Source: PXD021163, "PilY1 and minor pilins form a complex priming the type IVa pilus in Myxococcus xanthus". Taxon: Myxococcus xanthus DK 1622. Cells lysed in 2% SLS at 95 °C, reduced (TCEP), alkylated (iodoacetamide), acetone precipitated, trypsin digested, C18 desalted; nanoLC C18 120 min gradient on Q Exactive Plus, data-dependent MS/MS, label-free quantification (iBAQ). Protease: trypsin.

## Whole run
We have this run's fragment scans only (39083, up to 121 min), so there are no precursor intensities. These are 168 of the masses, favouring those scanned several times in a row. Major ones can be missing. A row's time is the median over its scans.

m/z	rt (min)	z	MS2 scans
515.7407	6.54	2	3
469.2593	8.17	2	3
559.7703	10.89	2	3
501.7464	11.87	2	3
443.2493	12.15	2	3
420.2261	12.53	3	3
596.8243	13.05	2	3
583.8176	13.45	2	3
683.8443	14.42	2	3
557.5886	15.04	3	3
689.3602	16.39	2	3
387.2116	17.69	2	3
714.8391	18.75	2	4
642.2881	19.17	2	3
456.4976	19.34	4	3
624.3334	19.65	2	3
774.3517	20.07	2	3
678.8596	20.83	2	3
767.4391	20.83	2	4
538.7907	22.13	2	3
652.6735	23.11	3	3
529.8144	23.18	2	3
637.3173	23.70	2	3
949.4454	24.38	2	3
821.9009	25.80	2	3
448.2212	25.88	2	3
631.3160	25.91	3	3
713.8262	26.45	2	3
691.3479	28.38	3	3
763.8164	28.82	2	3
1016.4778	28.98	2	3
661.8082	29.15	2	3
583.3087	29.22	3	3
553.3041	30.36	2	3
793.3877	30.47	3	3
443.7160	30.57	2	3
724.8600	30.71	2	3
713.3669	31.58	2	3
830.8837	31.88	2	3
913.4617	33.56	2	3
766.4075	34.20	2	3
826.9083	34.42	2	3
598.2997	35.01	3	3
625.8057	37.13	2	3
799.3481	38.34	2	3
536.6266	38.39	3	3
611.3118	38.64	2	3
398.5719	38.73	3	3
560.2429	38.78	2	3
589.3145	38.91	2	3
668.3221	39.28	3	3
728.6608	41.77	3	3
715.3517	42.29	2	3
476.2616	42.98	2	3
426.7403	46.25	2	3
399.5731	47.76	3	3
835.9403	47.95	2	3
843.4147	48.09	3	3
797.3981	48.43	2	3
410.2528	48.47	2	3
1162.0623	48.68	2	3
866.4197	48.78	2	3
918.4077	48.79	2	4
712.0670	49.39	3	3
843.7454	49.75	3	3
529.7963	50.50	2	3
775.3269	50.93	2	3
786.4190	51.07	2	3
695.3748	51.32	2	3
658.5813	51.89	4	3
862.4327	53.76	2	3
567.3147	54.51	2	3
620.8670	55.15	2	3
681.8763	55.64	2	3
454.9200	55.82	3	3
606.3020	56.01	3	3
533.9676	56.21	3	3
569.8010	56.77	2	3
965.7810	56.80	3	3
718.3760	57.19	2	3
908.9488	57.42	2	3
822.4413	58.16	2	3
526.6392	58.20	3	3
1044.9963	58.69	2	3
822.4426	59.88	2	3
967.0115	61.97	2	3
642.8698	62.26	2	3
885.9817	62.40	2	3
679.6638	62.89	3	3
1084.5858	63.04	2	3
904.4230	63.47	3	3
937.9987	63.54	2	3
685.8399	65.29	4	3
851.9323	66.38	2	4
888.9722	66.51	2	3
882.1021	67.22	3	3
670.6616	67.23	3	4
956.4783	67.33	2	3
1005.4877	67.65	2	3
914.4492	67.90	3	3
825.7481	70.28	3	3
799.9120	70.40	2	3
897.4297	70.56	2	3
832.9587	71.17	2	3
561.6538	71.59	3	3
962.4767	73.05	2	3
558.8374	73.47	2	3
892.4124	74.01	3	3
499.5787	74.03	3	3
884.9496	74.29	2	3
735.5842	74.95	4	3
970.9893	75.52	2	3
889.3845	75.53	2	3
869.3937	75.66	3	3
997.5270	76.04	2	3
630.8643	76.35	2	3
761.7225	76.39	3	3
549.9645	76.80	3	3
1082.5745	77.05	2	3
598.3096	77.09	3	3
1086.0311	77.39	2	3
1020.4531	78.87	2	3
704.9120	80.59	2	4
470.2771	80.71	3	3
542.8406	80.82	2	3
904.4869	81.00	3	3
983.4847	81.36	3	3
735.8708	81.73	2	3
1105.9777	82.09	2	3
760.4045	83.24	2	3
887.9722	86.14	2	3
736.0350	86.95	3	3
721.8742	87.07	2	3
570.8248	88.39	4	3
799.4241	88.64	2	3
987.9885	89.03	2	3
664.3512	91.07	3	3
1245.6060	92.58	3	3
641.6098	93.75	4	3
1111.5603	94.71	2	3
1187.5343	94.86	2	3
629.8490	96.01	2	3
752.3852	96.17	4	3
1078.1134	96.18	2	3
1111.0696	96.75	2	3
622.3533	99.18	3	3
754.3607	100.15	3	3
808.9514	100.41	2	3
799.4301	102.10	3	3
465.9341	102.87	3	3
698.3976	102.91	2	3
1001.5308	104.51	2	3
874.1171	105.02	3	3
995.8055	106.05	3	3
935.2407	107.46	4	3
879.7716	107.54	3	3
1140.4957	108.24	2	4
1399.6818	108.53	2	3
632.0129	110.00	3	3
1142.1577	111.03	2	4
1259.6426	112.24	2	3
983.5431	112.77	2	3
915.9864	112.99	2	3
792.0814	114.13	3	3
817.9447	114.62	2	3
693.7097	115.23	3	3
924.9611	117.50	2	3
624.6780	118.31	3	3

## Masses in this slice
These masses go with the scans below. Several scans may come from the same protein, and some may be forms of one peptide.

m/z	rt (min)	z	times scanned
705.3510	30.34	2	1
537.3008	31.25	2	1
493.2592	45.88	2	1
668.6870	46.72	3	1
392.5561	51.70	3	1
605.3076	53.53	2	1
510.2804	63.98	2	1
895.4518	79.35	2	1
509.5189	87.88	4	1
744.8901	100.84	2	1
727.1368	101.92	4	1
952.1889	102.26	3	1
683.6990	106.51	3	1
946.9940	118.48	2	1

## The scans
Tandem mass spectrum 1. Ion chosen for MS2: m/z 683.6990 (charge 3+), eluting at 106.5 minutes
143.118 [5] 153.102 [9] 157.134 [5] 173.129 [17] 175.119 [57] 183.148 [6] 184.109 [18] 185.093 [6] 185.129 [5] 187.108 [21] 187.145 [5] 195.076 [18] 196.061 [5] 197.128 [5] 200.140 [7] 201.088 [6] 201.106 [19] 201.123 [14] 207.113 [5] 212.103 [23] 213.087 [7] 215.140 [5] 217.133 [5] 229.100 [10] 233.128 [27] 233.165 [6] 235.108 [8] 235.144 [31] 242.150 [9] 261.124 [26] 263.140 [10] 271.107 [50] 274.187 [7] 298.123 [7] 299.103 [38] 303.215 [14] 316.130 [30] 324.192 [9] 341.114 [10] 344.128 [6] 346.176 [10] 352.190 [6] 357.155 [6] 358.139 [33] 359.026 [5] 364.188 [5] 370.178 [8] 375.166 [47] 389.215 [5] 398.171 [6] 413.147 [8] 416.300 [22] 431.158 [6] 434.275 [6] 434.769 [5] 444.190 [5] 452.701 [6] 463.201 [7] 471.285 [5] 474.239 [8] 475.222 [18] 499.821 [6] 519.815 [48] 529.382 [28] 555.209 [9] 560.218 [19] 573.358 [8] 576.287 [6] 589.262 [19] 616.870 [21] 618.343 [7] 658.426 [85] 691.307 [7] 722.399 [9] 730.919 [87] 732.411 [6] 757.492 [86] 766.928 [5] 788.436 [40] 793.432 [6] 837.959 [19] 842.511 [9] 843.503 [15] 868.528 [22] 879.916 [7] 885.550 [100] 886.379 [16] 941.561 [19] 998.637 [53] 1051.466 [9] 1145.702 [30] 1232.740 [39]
Sequence: NPYVDPMSFLQVELLKR [confident]
Protein: Phosphoenolpyruvate carboxylase (ppc, Q1D3N4)
Annotation: 175.119 (y1+ +R); 303.215 (y2+ +K); 416.300 (y3+ +L); 529.382 (y4+ +L); 658.426 (y5+ +E); 757.492 (y6+ +V); 885.550 (y7+ +Q); 998.637 (y8+ +L); 499.821 (y8++); 1145.702 (y9+ +F); 573.358 (y9++); 1232.740 (y10+ +S); 616.870 (y10++); 730.919 (y12++ +PM); 788.436 (y13++ +D); 837.959 (y14++ +V); 212.103 (b2+ +NP); 375.166 (b3+ +Y); 474.239 (b4+ +V); 589.262 (b5+ +D); 1051.466 (b9+); 200.140 (y3-NH3++); 868.528 (y7-NH3+); 434.275 (y7-H2O++); 434.769 (y7-NH3++); 722.399 (y12-NH3++); 195.076 (b2-NH3+); 357.155 (b3-H2O+); 358.139 (b3-NH3+); 886.379 (b8-H2O+); 184.109 (a2+); 185.093 (internal DP-CO); 201.106 (internal PM-CO); 207.113 (internal SF-CO); 213.087 (internal DP); 229.100 (internal PM); 233.128 (internal PY-CO); 235.108 (internal SF); 235.144 (internal YV-CO); 242.150 (internal LQ); 261.124 (internal PY); 263.140 (internal YV); 298.123 (internal PMS-H2O); 316.130 (internal PMS); 344.128 (internal DPM); 431.158 (internal DPMS); 463.201 (internal PMSF); 475.222 (internal PYVD); 576.287 (internal PMSFL)

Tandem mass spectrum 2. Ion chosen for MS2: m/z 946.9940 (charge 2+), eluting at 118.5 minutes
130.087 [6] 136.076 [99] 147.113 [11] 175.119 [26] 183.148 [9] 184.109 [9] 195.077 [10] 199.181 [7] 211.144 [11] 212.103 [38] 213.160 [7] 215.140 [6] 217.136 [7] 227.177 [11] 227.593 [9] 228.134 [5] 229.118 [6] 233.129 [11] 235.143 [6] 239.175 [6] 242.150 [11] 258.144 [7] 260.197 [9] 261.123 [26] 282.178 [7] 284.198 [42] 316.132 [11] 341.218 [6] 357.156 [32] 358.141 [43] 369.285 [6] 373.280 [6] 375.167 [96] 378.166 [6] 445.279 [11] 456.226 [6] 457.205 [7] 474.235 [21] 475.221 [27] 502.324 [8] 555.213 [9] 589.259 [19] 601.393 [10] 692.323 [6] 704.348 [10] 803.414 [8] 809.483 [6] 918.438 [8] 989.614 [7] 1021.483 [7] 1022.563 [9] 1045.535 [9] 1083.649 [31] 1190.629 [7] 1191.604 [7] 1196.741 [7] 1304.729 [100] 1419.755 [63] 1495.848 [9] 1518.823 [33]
Relative to scan 1, this peptide measures about 156.10 Da lighter. The peaks in common include scan 1's b2+, b3+, b4+ and b5+. Moved by the same mass: that scan's y2+ to 147.113 (y1+ here), y3+ to 260.197 (y2+ here), y4+ to 373.280 (y3+ here), y5+ to 502.324 (y4+ here), y6+ to 601.393 (y5+ here).
Sequence: NPYVDPMSFLQVELLK [confident]
Protein: Phosphoenolpyruvate carboxylase (ppc, Q1D3N4)
Annotation: 147.113 (y1+ +K); 260.197 (y2+ +L); 373.280 (y3+ +L); 502.324 (y4+ +E); 601.393 (y5+ +V); 1304.729 (y11+); 1419.755 (y12+ +D); 1518.823 (y13+ +V); 212.103 (b2+ +NP); 375.167 (b3+ +Y); 474.235 (b4+ +V); 589.259 (b5+ +D); 130.087 (y1-NH3+); 195.077 (b2-NH3+); 357.156 (b3-H2O+); 358.141 (b3-NH3+); 456.226 (b4-H2O+); 457.205 (b4-NH3+); 184.109 (a2+); 199.181 (internal LL-CO); 227.177 (internal LL); 228.134 (internal QV); 229.118 (internal VE); 233.129 (internal PY-CO); 242.150 (internal LQ); 261.123 (internal PY); 316.132 (internal PMS); 341.218 (internal LQV); 378.166 (internal YVD); 475.221 (internal PYVD); 704.348 (internal PMSFLQ); 136.076 (imm Y)
Further peaks fit a co-eluting peptide: IGLIGGGQIGGNLALLAVQK, 2+, precursor 946.57. Ions: 284.198 (b3+); 445.279 (y4+); 809.483 (b9+); 1083.649 (y11+); 1196.741 (y12+)

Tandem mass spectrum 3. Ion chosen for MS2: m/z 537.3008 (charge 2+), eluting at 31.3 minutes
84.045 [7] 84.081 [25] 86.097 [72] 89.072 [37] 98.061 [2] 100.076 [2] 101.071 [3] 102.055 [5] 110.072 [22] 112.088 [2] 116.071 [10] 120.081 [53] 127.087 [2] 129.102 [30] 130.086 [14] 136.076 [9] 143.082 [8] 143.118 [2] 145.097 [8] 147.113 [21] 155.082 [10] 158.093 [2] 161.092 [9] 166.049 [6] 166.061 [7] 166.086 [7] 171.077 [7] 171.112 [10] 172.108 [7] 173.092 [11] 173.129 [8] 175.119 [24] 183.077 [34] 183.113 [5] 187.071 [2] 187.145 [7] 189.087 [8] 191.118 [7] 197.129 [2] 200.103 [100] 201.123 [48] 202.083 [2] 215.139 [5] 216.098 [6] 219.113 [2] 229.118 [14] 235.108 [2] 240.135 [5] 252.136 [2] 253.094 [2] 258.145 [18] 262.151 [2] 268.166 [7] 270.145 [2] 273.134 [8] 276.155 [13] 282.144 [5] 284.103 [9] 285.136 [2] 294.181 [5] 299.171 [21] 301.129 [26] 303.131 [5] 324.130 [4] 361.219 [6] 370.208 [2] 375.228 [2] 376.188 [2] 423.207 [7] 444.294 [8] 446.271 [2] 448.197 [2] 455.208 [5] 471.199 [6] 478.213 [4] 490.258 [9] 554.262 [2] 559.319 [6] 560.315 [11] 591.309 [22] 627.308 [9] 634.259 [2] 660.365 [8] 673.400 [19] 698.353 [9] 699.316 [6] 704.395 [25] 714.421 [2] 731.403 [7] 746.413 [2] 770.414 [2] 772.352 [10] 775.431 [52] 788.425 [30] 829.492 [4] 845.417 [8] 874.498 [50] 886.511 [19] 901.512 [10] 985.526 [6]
Sequence: AQVALTEVSR [confident]
Protein: Phosphoenolpyruvate carboxylase (ppc, Q1D3N4)
Annotation: 175.119 (y1+ +R); 262.151 (y2+ +S); 361.219 (y3+ +V); 490.258 (y4+ +E); 591.309 (y5+ +T); 704.395 (y6+ +L); 775.431 (y7+ +A); 874.498 (y8+ +V); 200.103 (b2+ +AQ); 299.171 (b3+ +V); 370.208 (b4+ +A); 158.093 (y1-NH3+); 985.526 (y9-NH3+); 183.077 (b2-NH3+); 282.144 (b3-NH3+); 172.108 (a2+); 84.045 (imm E-H2O); 86.097 (imm L/I); 101.071 (imm Q); 102.055 (imm E); 112.088 (imm R-NH3)
Further peaks fit a co-eluting peptide: STGGVINAVTR, 2+, precursor 537.80. Ions: 189.087 (b2+); 303.131 (b4+); 446.271 (y4+); 560.315 (y5+); 673.400 (y6+); 829.492 (y8+); 886.511 (y9+)

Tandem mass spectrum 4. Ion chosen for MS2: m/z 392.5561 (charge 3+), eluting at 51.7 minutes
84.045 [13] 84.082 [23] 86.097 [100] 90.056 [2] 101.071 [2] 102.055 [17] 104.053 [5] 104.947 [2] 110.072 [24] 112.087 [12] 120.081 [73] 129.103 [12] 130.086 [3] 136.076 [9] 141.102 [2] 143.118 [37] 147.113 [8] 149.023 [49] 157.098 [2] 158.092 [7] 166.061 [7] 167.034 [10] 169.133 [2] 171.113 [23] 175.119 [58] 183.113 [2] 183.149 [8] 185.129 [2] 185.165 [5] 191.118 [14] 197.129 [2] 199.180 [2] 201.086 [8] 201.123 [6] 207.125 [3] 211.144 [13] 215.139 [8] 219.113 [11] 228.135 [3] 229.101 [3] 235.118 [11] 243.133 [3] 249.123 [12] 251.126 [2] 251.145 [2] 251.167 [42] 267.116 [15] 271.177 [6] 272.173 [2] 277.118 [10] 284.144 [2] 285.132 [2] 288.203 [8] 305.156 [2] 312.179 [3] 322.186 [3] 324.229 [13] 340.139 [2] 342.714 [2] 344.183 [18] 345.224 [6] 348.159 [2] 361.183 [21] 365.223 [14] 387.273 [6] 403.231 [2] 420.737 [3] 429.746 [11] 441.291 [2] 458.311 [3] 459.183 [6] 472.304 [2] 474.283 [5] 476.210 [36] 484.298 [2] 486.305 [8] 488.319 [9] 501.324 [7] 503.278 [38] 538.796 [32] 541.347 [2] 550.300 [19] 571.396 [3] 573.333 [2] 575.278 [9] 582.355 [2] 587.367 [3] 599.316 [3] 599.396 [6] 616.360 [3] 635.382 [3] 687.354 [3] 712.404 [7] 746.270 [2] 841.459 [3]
Sequence: VAFELDGLRR [confident]
Protein: Acetyltransferase, GNAT family (MXAN_1633, Q1DBT8)
Annotation: 175.119 (y1+ +R); 501.324 (y4+ +GLR); 251.167 (y4++); 365.223 (y6++ +LD); 429.746 (y7++ +E); 503.278 (y8++ +F); 538.796 (y9++ +A); 171.113 (b2+ +VA); 158.092 (y1-NH3+); 484.298 (y4-NH3+); 712.404 (y6-NH3+); 841.459 (y7-NH3+); 420.737 (y7-H2O++); 143.118 (a2+); 191.118 (internal AF-CO); 215.139 (internal EL-CO); 219.113 (internal AF); 243.133 (internal EL); 249.123 (internal FE-CO); 277.118 (internal FE); 84.045 (imm E-H2O); 86.097 (imm L/I); 102.055 (imm E); 112.087 (imm R-NH3); 120.081 (imm F)

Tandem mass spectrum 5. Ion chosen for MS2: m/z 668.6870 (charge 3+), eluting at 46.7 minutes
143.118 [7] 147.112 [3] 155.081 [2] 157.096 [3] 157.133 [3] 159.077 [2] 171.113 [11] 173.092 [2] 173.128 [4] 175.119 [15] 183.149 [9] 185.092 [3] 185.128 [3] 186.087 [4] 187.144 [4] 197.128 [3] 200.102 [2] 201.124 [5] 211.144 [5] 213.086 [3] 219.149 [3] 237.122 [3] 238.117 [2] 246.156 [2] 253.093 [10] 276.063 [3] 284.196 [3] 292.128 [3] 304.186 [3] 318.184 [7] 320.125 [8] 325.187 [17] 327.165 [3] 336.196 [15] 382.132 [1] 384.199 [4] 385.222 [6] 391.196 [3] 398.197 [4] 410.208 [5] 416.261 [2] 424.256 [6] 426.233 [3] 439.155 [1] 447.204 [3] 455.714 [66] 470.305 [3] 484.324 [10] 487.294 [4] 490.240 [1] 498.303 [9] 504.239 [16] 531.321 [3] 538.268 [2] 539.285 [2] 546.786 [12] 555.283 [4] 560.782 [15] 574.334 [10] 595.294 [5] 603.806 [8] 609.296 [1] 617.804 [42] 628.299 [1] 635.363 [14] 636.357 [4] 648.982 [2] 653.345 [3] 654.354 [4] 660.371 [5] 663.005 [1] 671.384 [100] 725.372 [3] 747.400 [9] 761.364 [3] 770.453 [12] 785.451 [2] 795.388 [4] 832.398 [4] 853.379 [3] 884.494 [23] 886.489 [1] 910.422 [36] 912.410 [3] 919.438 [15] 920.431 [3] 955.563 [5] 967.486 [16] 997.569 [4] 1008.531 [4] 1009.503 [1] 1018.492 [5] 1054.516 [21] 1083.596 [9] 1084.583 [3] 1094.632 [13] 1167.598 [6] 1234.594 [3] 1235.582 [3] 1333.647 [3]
Sequence: RVEIHC[Carbamidomethyl]DPLNVPSAAVAR [confident]
Protein: Acetyltransferase, GNAT family (MXAN_1633, Q1DBT8)
Annotation: 175.119 (y1+ +R); 246.156 (y2+ +A); 416.261 (y4+ +AV); 487.294 (y5+ +A); 574.334 (y6+ +S); 671.384 (y7+ +P); 336.196 (y7++); 770.453 (y8+ +V); 884.494 (y9+ +N); 997.569 (y10+ +L); 1094.632 (y11+ +P); 385.222 (b3+ +RVE); 498.303 (b4+ +I); 635.363 (b5+ +H); 318.184 (b5++); 795.388 (b6+ +C[Carbamidomethyl]); 398.197 (b6++); 910.422 (b7+ +D); 455.714 (b7++); 504.239 (b8++ +P); 560.782 (b9++ +L); 1234.594 (b10+ +N); 617.804 (b10++); 654.354 (y7-NH3+); 447.204 (b7-NH3++); 609.296 (b10-NH3++); 663.005 (prec-NH3+++); 143.118 (internal AV-CO); 157.096 (internal PS-CO); 159.077 (internal SA); 171.113 (internal AV); 183.149 (internal PL-CO); 185.092 (internal PS); 197.128 (internal VP); 211.144 (internal PL); 213.086 (internal DP); 276.063 (internal C[Carbamidomethyl]D); 325.187 (internal PLN); 327.165 (internal PSAA); 424.256 (internal PLNV); 426.233 (internal PSAAV)

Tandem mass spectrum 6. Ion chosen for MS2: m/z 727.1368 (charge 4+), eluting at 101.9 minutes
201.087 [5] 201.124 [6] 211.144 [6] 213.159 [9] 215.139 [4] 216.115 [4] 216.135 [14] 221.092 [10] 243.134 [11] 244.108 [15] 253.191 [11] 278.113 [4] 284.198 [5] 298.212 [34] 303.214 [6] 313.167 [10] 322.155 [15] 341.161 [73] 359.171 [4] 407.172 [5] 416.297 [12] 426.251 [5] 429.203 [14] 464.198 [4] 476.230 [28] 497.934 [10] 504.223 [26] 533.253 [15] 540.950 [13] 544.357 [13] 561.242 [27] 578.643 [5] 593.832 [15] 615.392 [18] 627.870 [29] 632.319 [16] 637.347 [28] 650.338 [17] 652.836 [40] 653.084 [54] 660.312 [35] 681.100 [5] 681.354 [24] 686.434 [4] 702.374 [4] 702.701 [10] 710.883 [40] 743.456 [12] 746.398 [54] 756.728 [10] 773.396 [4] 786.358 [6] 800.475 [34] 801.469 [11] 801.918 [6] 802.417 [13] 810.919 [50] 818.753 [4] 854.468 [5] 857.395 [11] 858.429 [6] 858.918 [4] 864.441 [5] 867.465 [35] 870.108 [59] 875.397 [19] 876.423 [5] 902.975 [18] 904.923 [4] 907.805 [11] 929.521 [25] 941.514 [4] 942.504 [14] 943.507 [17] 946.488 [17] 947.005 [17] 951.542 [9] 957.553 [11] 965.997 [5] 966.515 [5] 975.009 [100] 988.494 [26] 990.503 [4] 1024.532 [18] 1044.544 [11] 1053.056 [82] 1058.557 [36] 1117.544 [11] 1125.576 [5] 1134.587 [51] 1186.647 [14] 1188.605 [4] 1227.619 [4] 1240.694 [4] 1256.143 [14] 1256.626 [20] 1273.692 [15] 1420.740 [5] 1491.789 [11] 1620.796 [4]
Sequence: AILPGWYGVGSALEAFSKEEGGAAQLKR [confident]
Protein: Phosphoenolpyruvate carboxylase (ppc, Q1D3N4)
Annotation: 303.214 (y2+ +KR); 416.297 (y3+ +L); 544.357 (y4+ +Q); 615.392 (y5+ +A); 686.434 (y6+ +A); 743.456 (y7+ +G); 800.475 (y8+ +G); 929.521 (y9+ +E); 1058.557 (y10+ +E); 1186.647 (y11+ +K); 593.832 (y11++); 1273.692 (y12+ +S); 637.347 (y12++); 1420.740 (y13+ +F); 710.883 (y13++); 1491.789 (y14+ +A); 746.398 (y14++); 497.934 (y14+++); 810.919 (y15++ +E); 540.950 (y15+++); 867.465 (y16++ +L); 578.643 (y16+++); 902.975 (y17++ +A); 946.488 (y18++ +S); 975.009 (y19++ +G); 650.338 (y19+++); 1024.532 (y20++ +V); 1053.056 (y21++ +G); 702.374 (y21+++); 1134.587 (y22++ +Y); 756.728 (y22+++); 1227.619 (y23++ +W); 818.753 (y23+++); 1256.143 (y24++ +G); 870.108 (y25+++ +P); 652.836 (y25++++); 907.805 (y26+++ +L); 681.100 (y26++++); 298.212 (b3+ +AIL); 801.918 (y15-H2O++); 802.417 (y15-NH3++); 965.997 (y19-H2O++); 1125.576 (y22-H2O++); 201.087 (internal EA); 211.144 (internal LP); 215.139 (internal LE-CO); 216.115 (internal GW-CO); 216.135 (internal SK); 221.092 (internal YG); 243.134 (internal LE); 244.108 (internal GW); 341.161 (internal PGW); 407.172 (internal GWY); 504.223 (internal PGWY); 561.242 (internal PGWYG); 660.312 (internal PGWYGV); 653.084 (y25++++ 13C)

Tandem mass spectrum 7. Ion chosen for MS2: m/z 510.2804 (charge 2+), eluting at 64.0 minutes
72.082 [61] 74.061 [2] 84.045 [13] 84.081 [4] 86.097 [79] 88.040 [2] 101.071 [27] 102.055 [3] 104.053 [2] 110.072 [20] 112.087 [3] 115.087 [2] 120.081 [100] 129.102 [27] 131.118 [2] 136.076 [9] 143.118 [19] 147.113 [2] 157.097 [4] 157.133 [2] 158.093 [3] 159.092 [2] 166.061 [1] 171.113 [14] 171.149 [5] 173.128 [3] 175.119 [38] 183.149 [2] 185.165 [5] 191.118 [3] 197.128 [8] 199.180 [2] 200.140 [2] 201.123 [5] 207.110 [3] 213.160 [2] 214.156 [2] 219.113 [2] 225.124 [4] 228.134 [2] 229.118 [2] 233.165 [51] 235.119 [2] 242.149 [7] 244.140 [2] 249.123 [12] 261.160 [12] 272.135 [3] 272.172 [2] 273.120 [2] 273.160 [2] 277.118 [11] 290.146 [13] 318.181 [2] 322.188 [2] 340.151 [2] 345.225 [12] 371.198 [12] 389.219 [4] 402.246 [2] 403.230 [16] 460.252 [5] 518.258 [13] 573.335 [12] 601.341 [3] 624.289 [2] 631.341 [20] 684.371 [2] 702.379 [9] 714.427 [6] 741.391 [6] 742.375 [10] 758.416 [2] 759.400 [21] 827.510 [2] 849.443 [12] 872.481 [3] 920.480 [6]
Compared with scan 4, the neutral mass is about 156.10 Da lighter. The peaks in common include scan 4's b2+ and y1+. Moved by the same mass: scan 4's y4+ to 345.225 (y3+ here).
Sequence: VAFELDGLR [confident]
Protein: Acetyltransferase, GNAT family (MXAN_1633, Q1DBT8)
Annotation: 175.119 (y1+ +R); 345.225 (y3+ +GL); 460.252 (y4+ +D); 573.335 (y5+ +L); 702.379 (y6+ +E); 849.443 (y7+ +F); 920.480 (y8+ +A); 171.113 (b2+ +VA); 318.181 (b3+ +F); 158.093 (y1-NH3+); 684.371 (y6-H2O+); 143.118 (a2+); 191.118 (internal AF-CO); 201.123 (internal LD-CO); 219.113 (internal AF); 229.118 (internal LD); 249.123 (internal FE-CO); 277.118 (internal FE); 72.082 (imm V); 84.045 (imm E-H2O); 86.097 (imm L/I); 88.040 (imm D); 102.055 (imm E); 112.087 (imm R-NH3); 120.081 (imm F)

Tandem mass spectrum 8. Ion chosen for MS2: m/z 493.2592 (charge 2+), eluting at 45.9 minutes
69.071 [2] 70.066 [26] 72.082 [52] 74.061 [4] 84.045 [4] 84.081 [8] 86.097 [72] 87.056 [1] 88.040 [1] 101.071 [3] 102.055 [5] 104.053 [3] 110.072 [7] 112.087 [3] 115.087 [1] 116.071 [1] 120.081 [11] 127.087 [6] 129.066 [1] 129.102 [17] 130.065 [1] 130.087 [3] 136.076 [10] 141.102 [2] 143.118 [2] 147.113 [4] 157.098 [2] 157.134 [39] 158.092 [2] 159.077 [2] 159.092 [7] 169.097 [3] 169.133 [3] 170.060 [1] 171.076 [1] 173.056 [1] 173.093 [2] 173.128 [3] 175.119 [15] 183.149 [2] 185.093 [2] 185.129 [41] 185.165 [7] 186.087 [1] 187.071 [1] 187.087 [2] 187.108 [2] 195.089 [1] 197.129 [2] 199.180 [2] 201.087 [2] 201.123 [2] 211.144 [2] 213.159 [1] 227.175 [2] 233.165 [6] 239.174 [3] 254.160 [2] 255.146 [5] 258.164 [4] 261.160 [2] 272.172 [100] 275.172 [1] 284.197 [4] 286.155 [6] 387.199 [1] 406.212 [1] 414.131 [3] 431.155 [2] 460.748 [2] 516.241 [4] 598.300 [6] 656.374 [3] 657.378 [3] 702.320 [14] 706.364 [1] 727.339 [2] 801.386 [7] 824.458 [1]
Sequence: ALVWEDPR [confident]
Protein: Phosphoenolpyruvate carboxylase (ppc, Q1D3N4)
Annotation: 175.119 (y1+ +R); 272.172 (y2+ +P); 387.199 (y3+ +D); 516.241 (y4+ +E); 702.320 (y5+ +W); 801.386 (y6+ +V); 185.129 (b2+ +AL); 284.197 (b3+ +V); 158.092 (y1-NH3+); 254.160 (y2-H2O+); 255.146 (y2-NH3+); 157.134 (a2+); 185.165 (internal LV-CO); 213.159 (internal LV); 286.155 (internal VW); 431.155 (internal WED); 70.066 (imm P); 72.082 (imm V); 84.045 (imm E-H2O); 86.097 (imm L/I); 88.040 (imm D); 102.055 (imm E); 112.087 (imm R-NH3); 159.092 (imm W)

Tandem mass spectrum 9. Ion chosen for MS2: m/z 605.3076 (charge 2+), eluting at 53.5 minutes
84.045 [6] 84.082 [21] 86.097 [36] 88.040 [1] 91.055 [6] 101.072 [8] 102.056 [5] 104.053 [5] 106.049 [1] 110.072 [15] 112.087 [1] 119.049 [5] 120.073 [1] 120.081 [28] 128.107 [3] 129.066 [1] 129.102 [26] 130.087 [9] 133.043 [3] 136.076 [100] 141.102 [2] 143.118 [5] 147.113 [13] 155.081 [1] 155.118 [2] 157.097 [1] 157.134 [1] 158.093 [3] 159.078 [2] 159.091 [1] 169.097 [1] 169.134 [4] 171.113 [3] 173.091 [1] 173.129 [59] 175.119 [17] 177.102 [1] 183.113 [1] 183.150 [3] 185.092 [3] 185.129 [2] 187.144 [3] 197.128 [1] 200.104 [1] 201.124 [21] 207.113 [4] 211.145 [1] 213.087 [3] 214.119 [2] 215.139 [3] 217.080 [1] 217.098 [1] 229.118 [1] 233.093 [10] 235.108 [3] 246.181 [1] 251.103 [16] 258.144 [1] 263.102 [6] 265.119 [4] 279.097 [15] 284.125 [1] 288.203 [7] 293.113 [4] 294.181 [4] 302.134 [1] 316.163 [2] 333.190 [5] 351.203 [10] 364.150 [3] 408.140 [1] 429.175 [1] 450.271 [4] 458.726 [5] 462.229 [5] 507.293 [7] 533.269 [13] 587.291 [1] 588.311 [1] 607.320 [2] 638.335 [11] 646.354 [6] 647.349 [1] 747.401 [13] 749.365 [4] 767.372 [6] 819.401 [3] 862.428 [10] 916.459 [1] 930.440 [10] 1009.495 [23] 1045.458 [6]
Sequence: TVFDTLAETGR [confident]
Protein: Phosphoenolpyruvate carboxylase (ppc, Q1D3N4)
Annotation: 175.119 (y1+ +R); 333.190 (y3+ +TG); 462.229 (y4+ +E); 533.269 (y5+ +A); 646.354 (y6+ +L); 747.401 (y7+ +T); 862.428 (y8+ +D); 1009.495 (y9+ +F); 201.124 (b2+ +TV); 158.093 (y1-NH3+); 316.163 (y3-NH3+); 183.113 (b2-H2O+); 173.129 (a2+); 284.125 (internal AET-H2O); 302.134 (internal AET); 364.150 (internal FDT); 84.045 (imm E-H2O); 86.097 (imm L/I); 88.040 (imm D); 102.056 (imm E); 112.087 (imm R-NH3); 120.081 (imm F)
Further peaks fit a co-eluting peptide: YDYEMGVGFK, 2+, precursor 604.77. Ions: 147.113 (y1+); 279.097 (b2+); 294.181 (y2+); 351.203 (y3+); 450.271 (y4+); 507.293 (y5+); 638.335 (y6+); 767.372 (y7+); 930.440 (y8+)

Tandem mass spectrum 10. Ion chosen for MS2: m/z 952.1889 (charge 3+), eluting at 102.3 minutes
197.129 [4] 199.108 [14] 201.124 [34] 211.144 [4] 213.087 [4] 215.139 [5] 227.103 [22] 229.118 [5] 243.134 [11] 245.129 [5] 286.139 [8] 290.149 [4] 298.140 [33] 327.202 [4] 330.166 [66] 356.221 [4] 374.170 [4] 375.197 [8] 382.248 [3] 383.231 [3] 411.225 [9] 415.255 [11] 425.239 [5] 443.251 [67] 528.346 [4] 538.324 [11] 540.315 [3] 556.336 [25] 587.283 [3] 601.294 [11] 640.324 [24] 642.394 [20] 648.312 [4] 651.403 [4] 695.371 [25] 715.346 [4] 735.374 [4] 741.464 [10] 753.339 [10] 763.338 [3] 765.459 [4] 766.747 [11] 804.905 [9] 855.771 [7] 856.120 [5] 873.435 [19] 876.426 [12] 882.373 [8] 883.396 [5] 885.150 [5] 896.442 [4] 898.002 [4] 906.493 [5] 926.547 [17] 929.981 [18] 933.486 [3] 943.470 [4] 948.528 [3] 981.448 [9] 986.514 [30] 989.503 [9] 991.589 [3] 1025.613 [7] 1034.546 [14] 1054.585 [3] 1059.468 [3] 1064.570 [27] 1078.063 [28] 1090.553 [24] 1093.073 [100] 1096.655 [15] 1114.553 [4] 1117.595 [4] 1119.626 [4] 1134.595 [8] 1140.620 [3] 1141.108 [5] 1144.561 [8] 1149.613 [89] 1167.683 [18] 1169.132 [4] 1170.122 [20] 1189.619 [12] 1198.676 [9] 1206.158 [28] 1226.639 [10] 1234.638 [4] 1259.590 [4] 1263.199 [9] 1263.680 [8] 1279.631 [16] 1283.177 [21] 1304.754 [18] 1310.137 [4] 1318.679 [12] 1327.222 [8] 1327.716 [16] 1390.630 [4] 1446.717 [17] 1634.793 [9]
Sequence: TVELILGGVLLHTLDAQPRPEPEAER picked at isotope +1 [confident]
Protein: Phosphoenolpyruvate carboxylase (ppc, Q1D3N4)
Annotation: 375.197 (y3+ +AER); 601.294 (y5+ +PE); 1279.631 (y11+); 640.324 (y11++); 804.905 (y14++ +TLD); 873.435 (y15++ +H); 929.981 (y16++ +L); 986.514 (y17++ +L); 1064.570 (y19++ +GV); 1093.073 (y20++ +G); 1149.613 (y21++ +L); 1206.158 (y22++ +I); 1327.222 (y24++ +EL); 885.150 (y24+++); 201.124 (b2+ +TV); 330.166 (b3+ +E); 443.251 (b4+ +L); 556.336 (b5+ +I); 1140.620 (y21-H2O++); 1141.108 (y21-NH3++); 425.239 (b4-H2O+); 538.324 (b5-H2O+); 651.403 (b6-H2O+); 765.459 (b8-H2O+); 415.255 (a4+); 197.129 (internal TL-H2O); 199.108 (internal PE-CO); 215.139 (internal TL); 227.103 (internal PE); 229.118 (internal VE); 243.134 (internal EL); 298.140 (internal PEA); 327.202 (internal LGGV); 356.221 (internal ELI); 1327.716 (y24++ 13C)

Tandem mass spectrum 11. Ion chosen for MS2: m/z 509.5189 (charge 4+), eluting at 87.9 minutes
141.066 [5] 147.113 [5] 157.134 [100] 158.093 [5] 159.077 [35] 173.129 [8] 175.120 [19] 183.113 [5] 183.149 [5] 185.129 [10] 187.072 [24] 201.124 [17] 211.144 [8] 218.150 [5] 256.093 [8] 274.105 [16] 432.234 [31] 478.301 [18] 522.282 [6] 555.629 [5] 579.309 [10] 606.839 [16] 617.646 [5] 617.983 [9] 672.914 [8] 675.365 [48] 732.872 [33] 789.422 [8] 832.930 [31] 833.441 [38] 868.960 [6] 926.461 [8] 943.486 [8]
Sequence: AIDASLDHLRPWLDWAR [confident]
Protein: Acetyltransferase, GNAT family (MXAN_1633, Q1DBT8)
Annotation: 175.120 (y1+ +R); 432.234 (y3+ +WA); 943.486 (y7+); 606.839 (y9++ +LR); 675.365 (y10++ +H); 732.872 (y11++ +D); 789.422 (y12++ +L); 832.930 (y13++ +S); 555.629 (y13+++); 579.309 (y14+++ +A); 617.646 (y15+++ +D); 185.129 (b2+ +AI); 158.093 (y1-NH3+); 926.461 (y7-NH3+); 157.134 (a2+); 141.066 (internal AS-H2O); 159.077 (internal AS); 173.129 (internal SL-CO); 183.113 (internal SL-H2O); 187.072 (internal DA); 201.124 (internal SL); 256.093 (internal DAS-H2O); 274.105 (internal DAS); 522.282 (internal DHLR); 617.983 (y15+++ 13C)

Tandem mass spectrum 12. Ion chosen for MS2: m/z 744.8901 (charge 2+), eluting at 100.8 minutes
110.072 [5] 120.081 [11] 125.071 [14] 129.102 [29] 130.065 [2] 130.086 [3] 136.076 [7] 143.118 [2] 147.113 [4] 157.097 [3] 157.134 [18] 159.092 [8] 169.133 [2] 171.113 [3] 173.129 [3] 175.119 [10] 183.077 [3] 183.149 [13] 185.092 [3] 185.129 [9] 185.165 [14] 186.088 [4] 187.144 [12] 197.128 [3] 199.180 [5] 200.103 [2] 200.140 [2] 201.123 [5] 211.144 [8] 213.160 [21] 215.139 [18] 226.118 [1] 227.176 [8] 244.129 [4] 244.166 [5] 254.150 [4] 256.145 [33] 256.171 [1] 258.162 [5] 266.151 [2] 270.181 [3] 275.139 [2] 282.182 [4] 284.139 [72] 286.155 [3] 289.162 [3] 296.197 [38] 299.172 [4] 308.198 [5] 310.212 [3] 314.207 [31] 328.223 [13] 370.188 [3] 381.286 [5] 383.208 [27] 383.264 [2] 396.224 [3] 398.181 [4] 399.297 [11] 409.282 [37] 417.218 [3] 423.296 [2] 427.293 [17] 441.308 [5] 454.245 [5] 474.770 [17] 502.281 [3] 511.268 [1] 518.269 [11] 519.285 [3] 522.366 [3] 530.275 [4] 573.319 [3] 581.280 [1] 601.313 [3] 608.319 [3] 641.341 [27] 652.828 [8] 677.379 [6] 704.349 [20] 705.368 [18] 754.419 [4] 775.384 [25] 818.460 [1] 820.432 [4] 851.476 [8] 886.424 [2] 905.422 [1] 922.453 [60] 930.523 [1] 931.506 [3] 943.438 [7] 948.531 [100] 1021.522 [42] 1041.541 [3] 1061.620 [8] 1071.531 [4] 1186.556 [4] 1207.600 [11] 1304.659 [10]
Sequence: AIPWVFAWTQNR [confident]
Protein: Phosphoenolpyruvate carboxylase (ppc, Q1D3N4)
Annotation: 175.119 (y1+ +R); 289.162 (y2+ +N); 417.218 (y3+ +Q); 518.269 (y4+ +T); 704.349 (y5+ +W); 775.384 (y6+ +A); 922.453 (y7+ +F); 1021.522 (y8+ +V); 511.268 (y8++); 1207.600 (y9+ +W); 1304.659 (y10+ +P); 652.828 (y10++); 185.129 (b2+ +AI); 282.182 (b3+ +P); 905.422 (y7-NH3+); 157.134 (a2+); 383.208 (internal PWV); 530.275 (internal PWVF); 601.313 (internal PWVFA); 120.081 (imm F); 159.092 (imm W)

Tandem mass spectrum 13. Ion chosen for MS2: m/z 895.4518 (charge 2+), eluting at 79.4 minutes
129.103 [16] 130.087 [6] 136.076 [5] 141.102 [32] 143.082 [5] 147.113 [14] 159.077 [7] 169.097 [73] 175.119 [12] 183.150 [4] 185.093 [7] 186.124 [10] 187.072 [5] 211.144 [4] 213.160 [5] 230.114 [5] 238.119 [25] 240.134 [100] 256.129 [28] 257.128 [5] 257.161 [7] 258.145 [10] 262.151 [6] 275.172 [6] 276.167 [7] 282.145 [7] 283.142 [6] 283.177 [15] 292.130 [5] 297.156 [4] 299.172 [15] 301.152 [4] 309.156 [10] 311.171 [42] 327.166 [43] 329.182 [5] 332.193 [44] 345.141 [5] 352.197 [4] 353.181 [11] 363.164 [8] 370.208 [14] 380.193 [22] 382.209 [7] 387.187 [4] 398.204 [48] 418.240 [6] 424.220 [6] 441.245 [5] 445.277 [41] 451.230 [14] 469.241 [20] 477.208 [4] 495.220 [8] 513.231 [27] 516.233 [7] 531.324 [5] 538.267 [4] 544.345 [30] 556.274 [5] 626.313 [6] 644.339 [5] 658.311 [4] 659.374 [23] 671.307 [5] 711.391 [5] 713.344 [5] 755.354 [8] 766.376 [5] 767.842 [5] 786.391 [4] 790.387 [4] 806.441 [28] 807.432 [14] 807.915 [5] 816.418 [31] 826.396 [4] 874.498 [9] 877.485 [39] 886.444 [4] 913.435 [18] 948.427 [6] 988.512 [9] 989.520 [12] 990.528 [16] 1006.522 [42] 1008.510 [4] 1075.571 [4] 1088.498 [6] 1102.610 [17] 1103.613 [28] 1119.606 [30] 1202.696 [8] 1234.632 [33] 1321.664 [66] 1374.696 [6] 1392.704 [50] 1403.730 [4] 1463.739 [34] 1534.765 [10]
Sequence: ASPAAASDLEAFDVLGQK [confident]
Protein: Acetyltransferase, GNAT family (MXAN_1633, Q1DBT8)
Annotation: 147.113 (y1+ +K); 275.172 (y2+ +Q); 332.193 (y3+ +G); 445.277 (y4+ +L); 544.345 (y5+ +V); 659.374 (y6+ +D); 806.441 (y7+ +F); 877.485 (y8+ +A); 1006.522 (y9+ +E); 1119.606 (y10+ +L); 1234.632 (y11+ +D); 1321.664 (y12+ +S); 1392.704 (y13+ +A); 1463.739 (y14+ +A); 1534.765 (y15+ +A); 816.418 (y16++ +P); 159.077 (b2+ +AS); 256.129 (b3+ +P); 327.166 (b4+ +A); 398.204 (b5+ +A); 469.241 (b6+ +A); 556.274 (b7+ +S); 913.435 (b10+ +DLE); 129.103 (y1-H2O+); 130.087 (y1-NH3+); 257.161 (y2-H2O+); 258.145 (y2-NH3+); 988.512 (y9-H2O+); 1374.696 (y13-H2O+); 238.119 (b3-H2O+); 309.156 (b4-H2O+); 380.193 (b5-H2O+); 451.230 (b6-H2O+); 538.267 (b7-H2O+); 766.376 (b9-H2O+); 299.172 (a4+); 370.208 (a5+); 441.245 (a6+); 886.444 (prec-H2O++); 141.102 (internal PA-CO); 143.082 (internal AA); 169.097 (internal PA); 185.093 (internal SP); 213.160 (internal VL); 230.114 (internal AAS); 240.134 (internal PAA); 301.152 (internal AAAS); 311.171 (internal PAAA); 345.141 (internal AASD); 387.187 (internal ASDL); 513.231 (internal PAAASD)

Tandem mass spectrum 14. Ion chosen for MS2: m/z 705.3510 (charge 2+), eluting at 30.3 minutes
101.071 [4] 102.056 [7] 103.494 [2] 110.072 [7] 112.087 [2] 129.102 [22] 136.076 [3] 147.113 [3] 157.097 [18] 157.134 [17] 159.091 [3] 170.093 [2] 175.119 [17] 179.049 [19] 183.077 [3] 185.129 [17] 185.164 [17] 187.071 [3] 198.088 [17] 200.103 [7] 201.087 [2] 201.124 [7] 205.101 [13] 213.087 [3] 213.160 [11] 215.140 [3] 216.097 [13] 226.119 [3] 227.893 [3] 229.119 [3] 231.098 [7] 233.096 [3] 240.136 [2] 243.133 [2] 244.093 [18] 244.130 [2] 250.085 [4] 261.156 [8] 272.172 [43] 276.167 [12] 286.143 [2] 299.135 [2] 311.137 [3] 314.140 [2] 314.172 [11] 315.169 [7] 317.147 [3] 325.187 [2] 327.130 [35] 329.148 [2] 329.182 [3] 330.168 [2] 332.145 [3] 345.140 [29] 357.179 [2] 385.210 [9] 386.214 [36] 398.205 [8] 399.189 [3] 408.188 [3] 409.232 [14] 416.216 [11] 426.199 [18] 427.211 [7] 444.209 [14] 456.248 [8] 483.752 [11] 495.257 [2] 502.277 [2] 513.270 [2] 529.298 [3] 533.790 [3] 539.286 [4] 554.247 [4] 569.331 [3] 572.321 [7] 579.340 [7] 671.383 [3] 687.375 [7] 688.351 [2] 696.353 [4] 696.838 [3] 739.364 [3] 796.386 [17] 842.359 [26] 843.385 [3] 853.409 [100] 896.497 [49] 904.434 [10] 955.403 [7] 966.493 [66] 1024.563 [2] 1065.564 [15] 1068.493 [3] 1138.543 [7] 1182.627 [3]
Sequence: GGTEVLGGC[Carbamidomethyl]GLHPR [confident]
Protein: Acetyltransferase, GNAT family (MXAN_1633, Q1DBT8)
Annotation: 175.119 (y1+ +R); 272.172 (y2+ +P); 409.232 (y3+ +H); 579.340 (y5+ +GL); 739.364 (y6+ +C[Carbamidomethyl]); 796.386 (y7+ +G); 853.409 (y8+ +G); 427.211 (y8++); 966.493 (y9+ +L); 483.752 (y9++); 1065.564 (y10+ +V); 216.097 (b3+ +GGT); 345.140 (b4+ +E); 444.209 (b5+ +V); 1138.543 (b12+); 198.088 (b3-H2O+); 327.130 (b4-H2O+); 426.199 (b5-H2O+); 539.286 (b6-H2O+); 317.147 (a4+); 416.216 (a5+); 696.353 (prec-H2O++); 696.838 (prec-NH3++); 185.164 (internal VL-CO); 201.124 (internal EV-CO); 213.087 (internal TE-H2O); 213.160 (internal VL); 229.119 (internal EV); 231.098 (internal TE); 330.168 (internal TEV); 102.056 (imm E); 110.072 (imm H); 112.087 (imm R-NH3)

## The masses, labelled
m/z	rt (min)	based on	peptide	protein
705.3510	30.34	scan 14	GGTEVLGGC[Carbamidomethyl]GLHPR	Acetyltransferase, GNAT family (Q1DBT8)
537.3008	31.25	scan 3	AQVALTEVSR	ppc
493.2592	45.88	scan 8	ALVWEDPR	ppc
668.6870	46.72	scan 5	RVEIHC[Carbamidomethyl]DPLNVPSAAVAR	Acetyltransferase, GNAT family (Q1DBT8)
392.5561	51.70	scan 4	VAFELDGLRR	Acetyltransferase, GNAT family (Q1DBT8)
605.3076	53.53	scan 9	TVFDTLAETGR	ppc
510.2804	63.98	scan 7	VAFELDGLR	Acetyltransferase, GNAT family (Q1DBT8)
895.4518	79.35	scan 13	ASPAAASDLEAFDVLGQK	Acetyltransferase, GNAT family (Q1DBT8)
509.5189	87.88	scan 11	AIDASLDHLRPWLDWAR	Acetyltransferase, GNAT family (Q1DBT8)
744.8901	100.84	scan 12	AIPWVFAWTQNR	ppc
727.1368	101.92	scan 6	AILPGWYGVGSALEAFSKEEGGAAQLKR	ppc
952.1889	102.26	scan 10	TVELILGGVLLHTLDAQPRPEPEAER picked at isotope +1	ppc
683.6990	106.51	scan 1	NPYVDPMSFLQVELLKR	ppc
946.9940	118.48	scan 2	NPYVDPMSFLQVELLK	ppc

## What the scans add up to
- Scans 1, 2, 3, 6, 8, 9, 10 and 12: 8 peptides of Phosphoenolpyruvate carboxylase (ppc, Q1D3N4). These scans cover residues 570-579, 640-665, 669-679, 684-691, 727-766 and 846-862 of its 889 residues.
- Scans 4, 5, 7, 11, 13 and 14: 6 peptides of Acetyltransferase, GNAT family (MXAN_1633, Q1DBT8). These scans cover residues 33-49, 83-96, 128-154 and 190-207 of its 209 residues.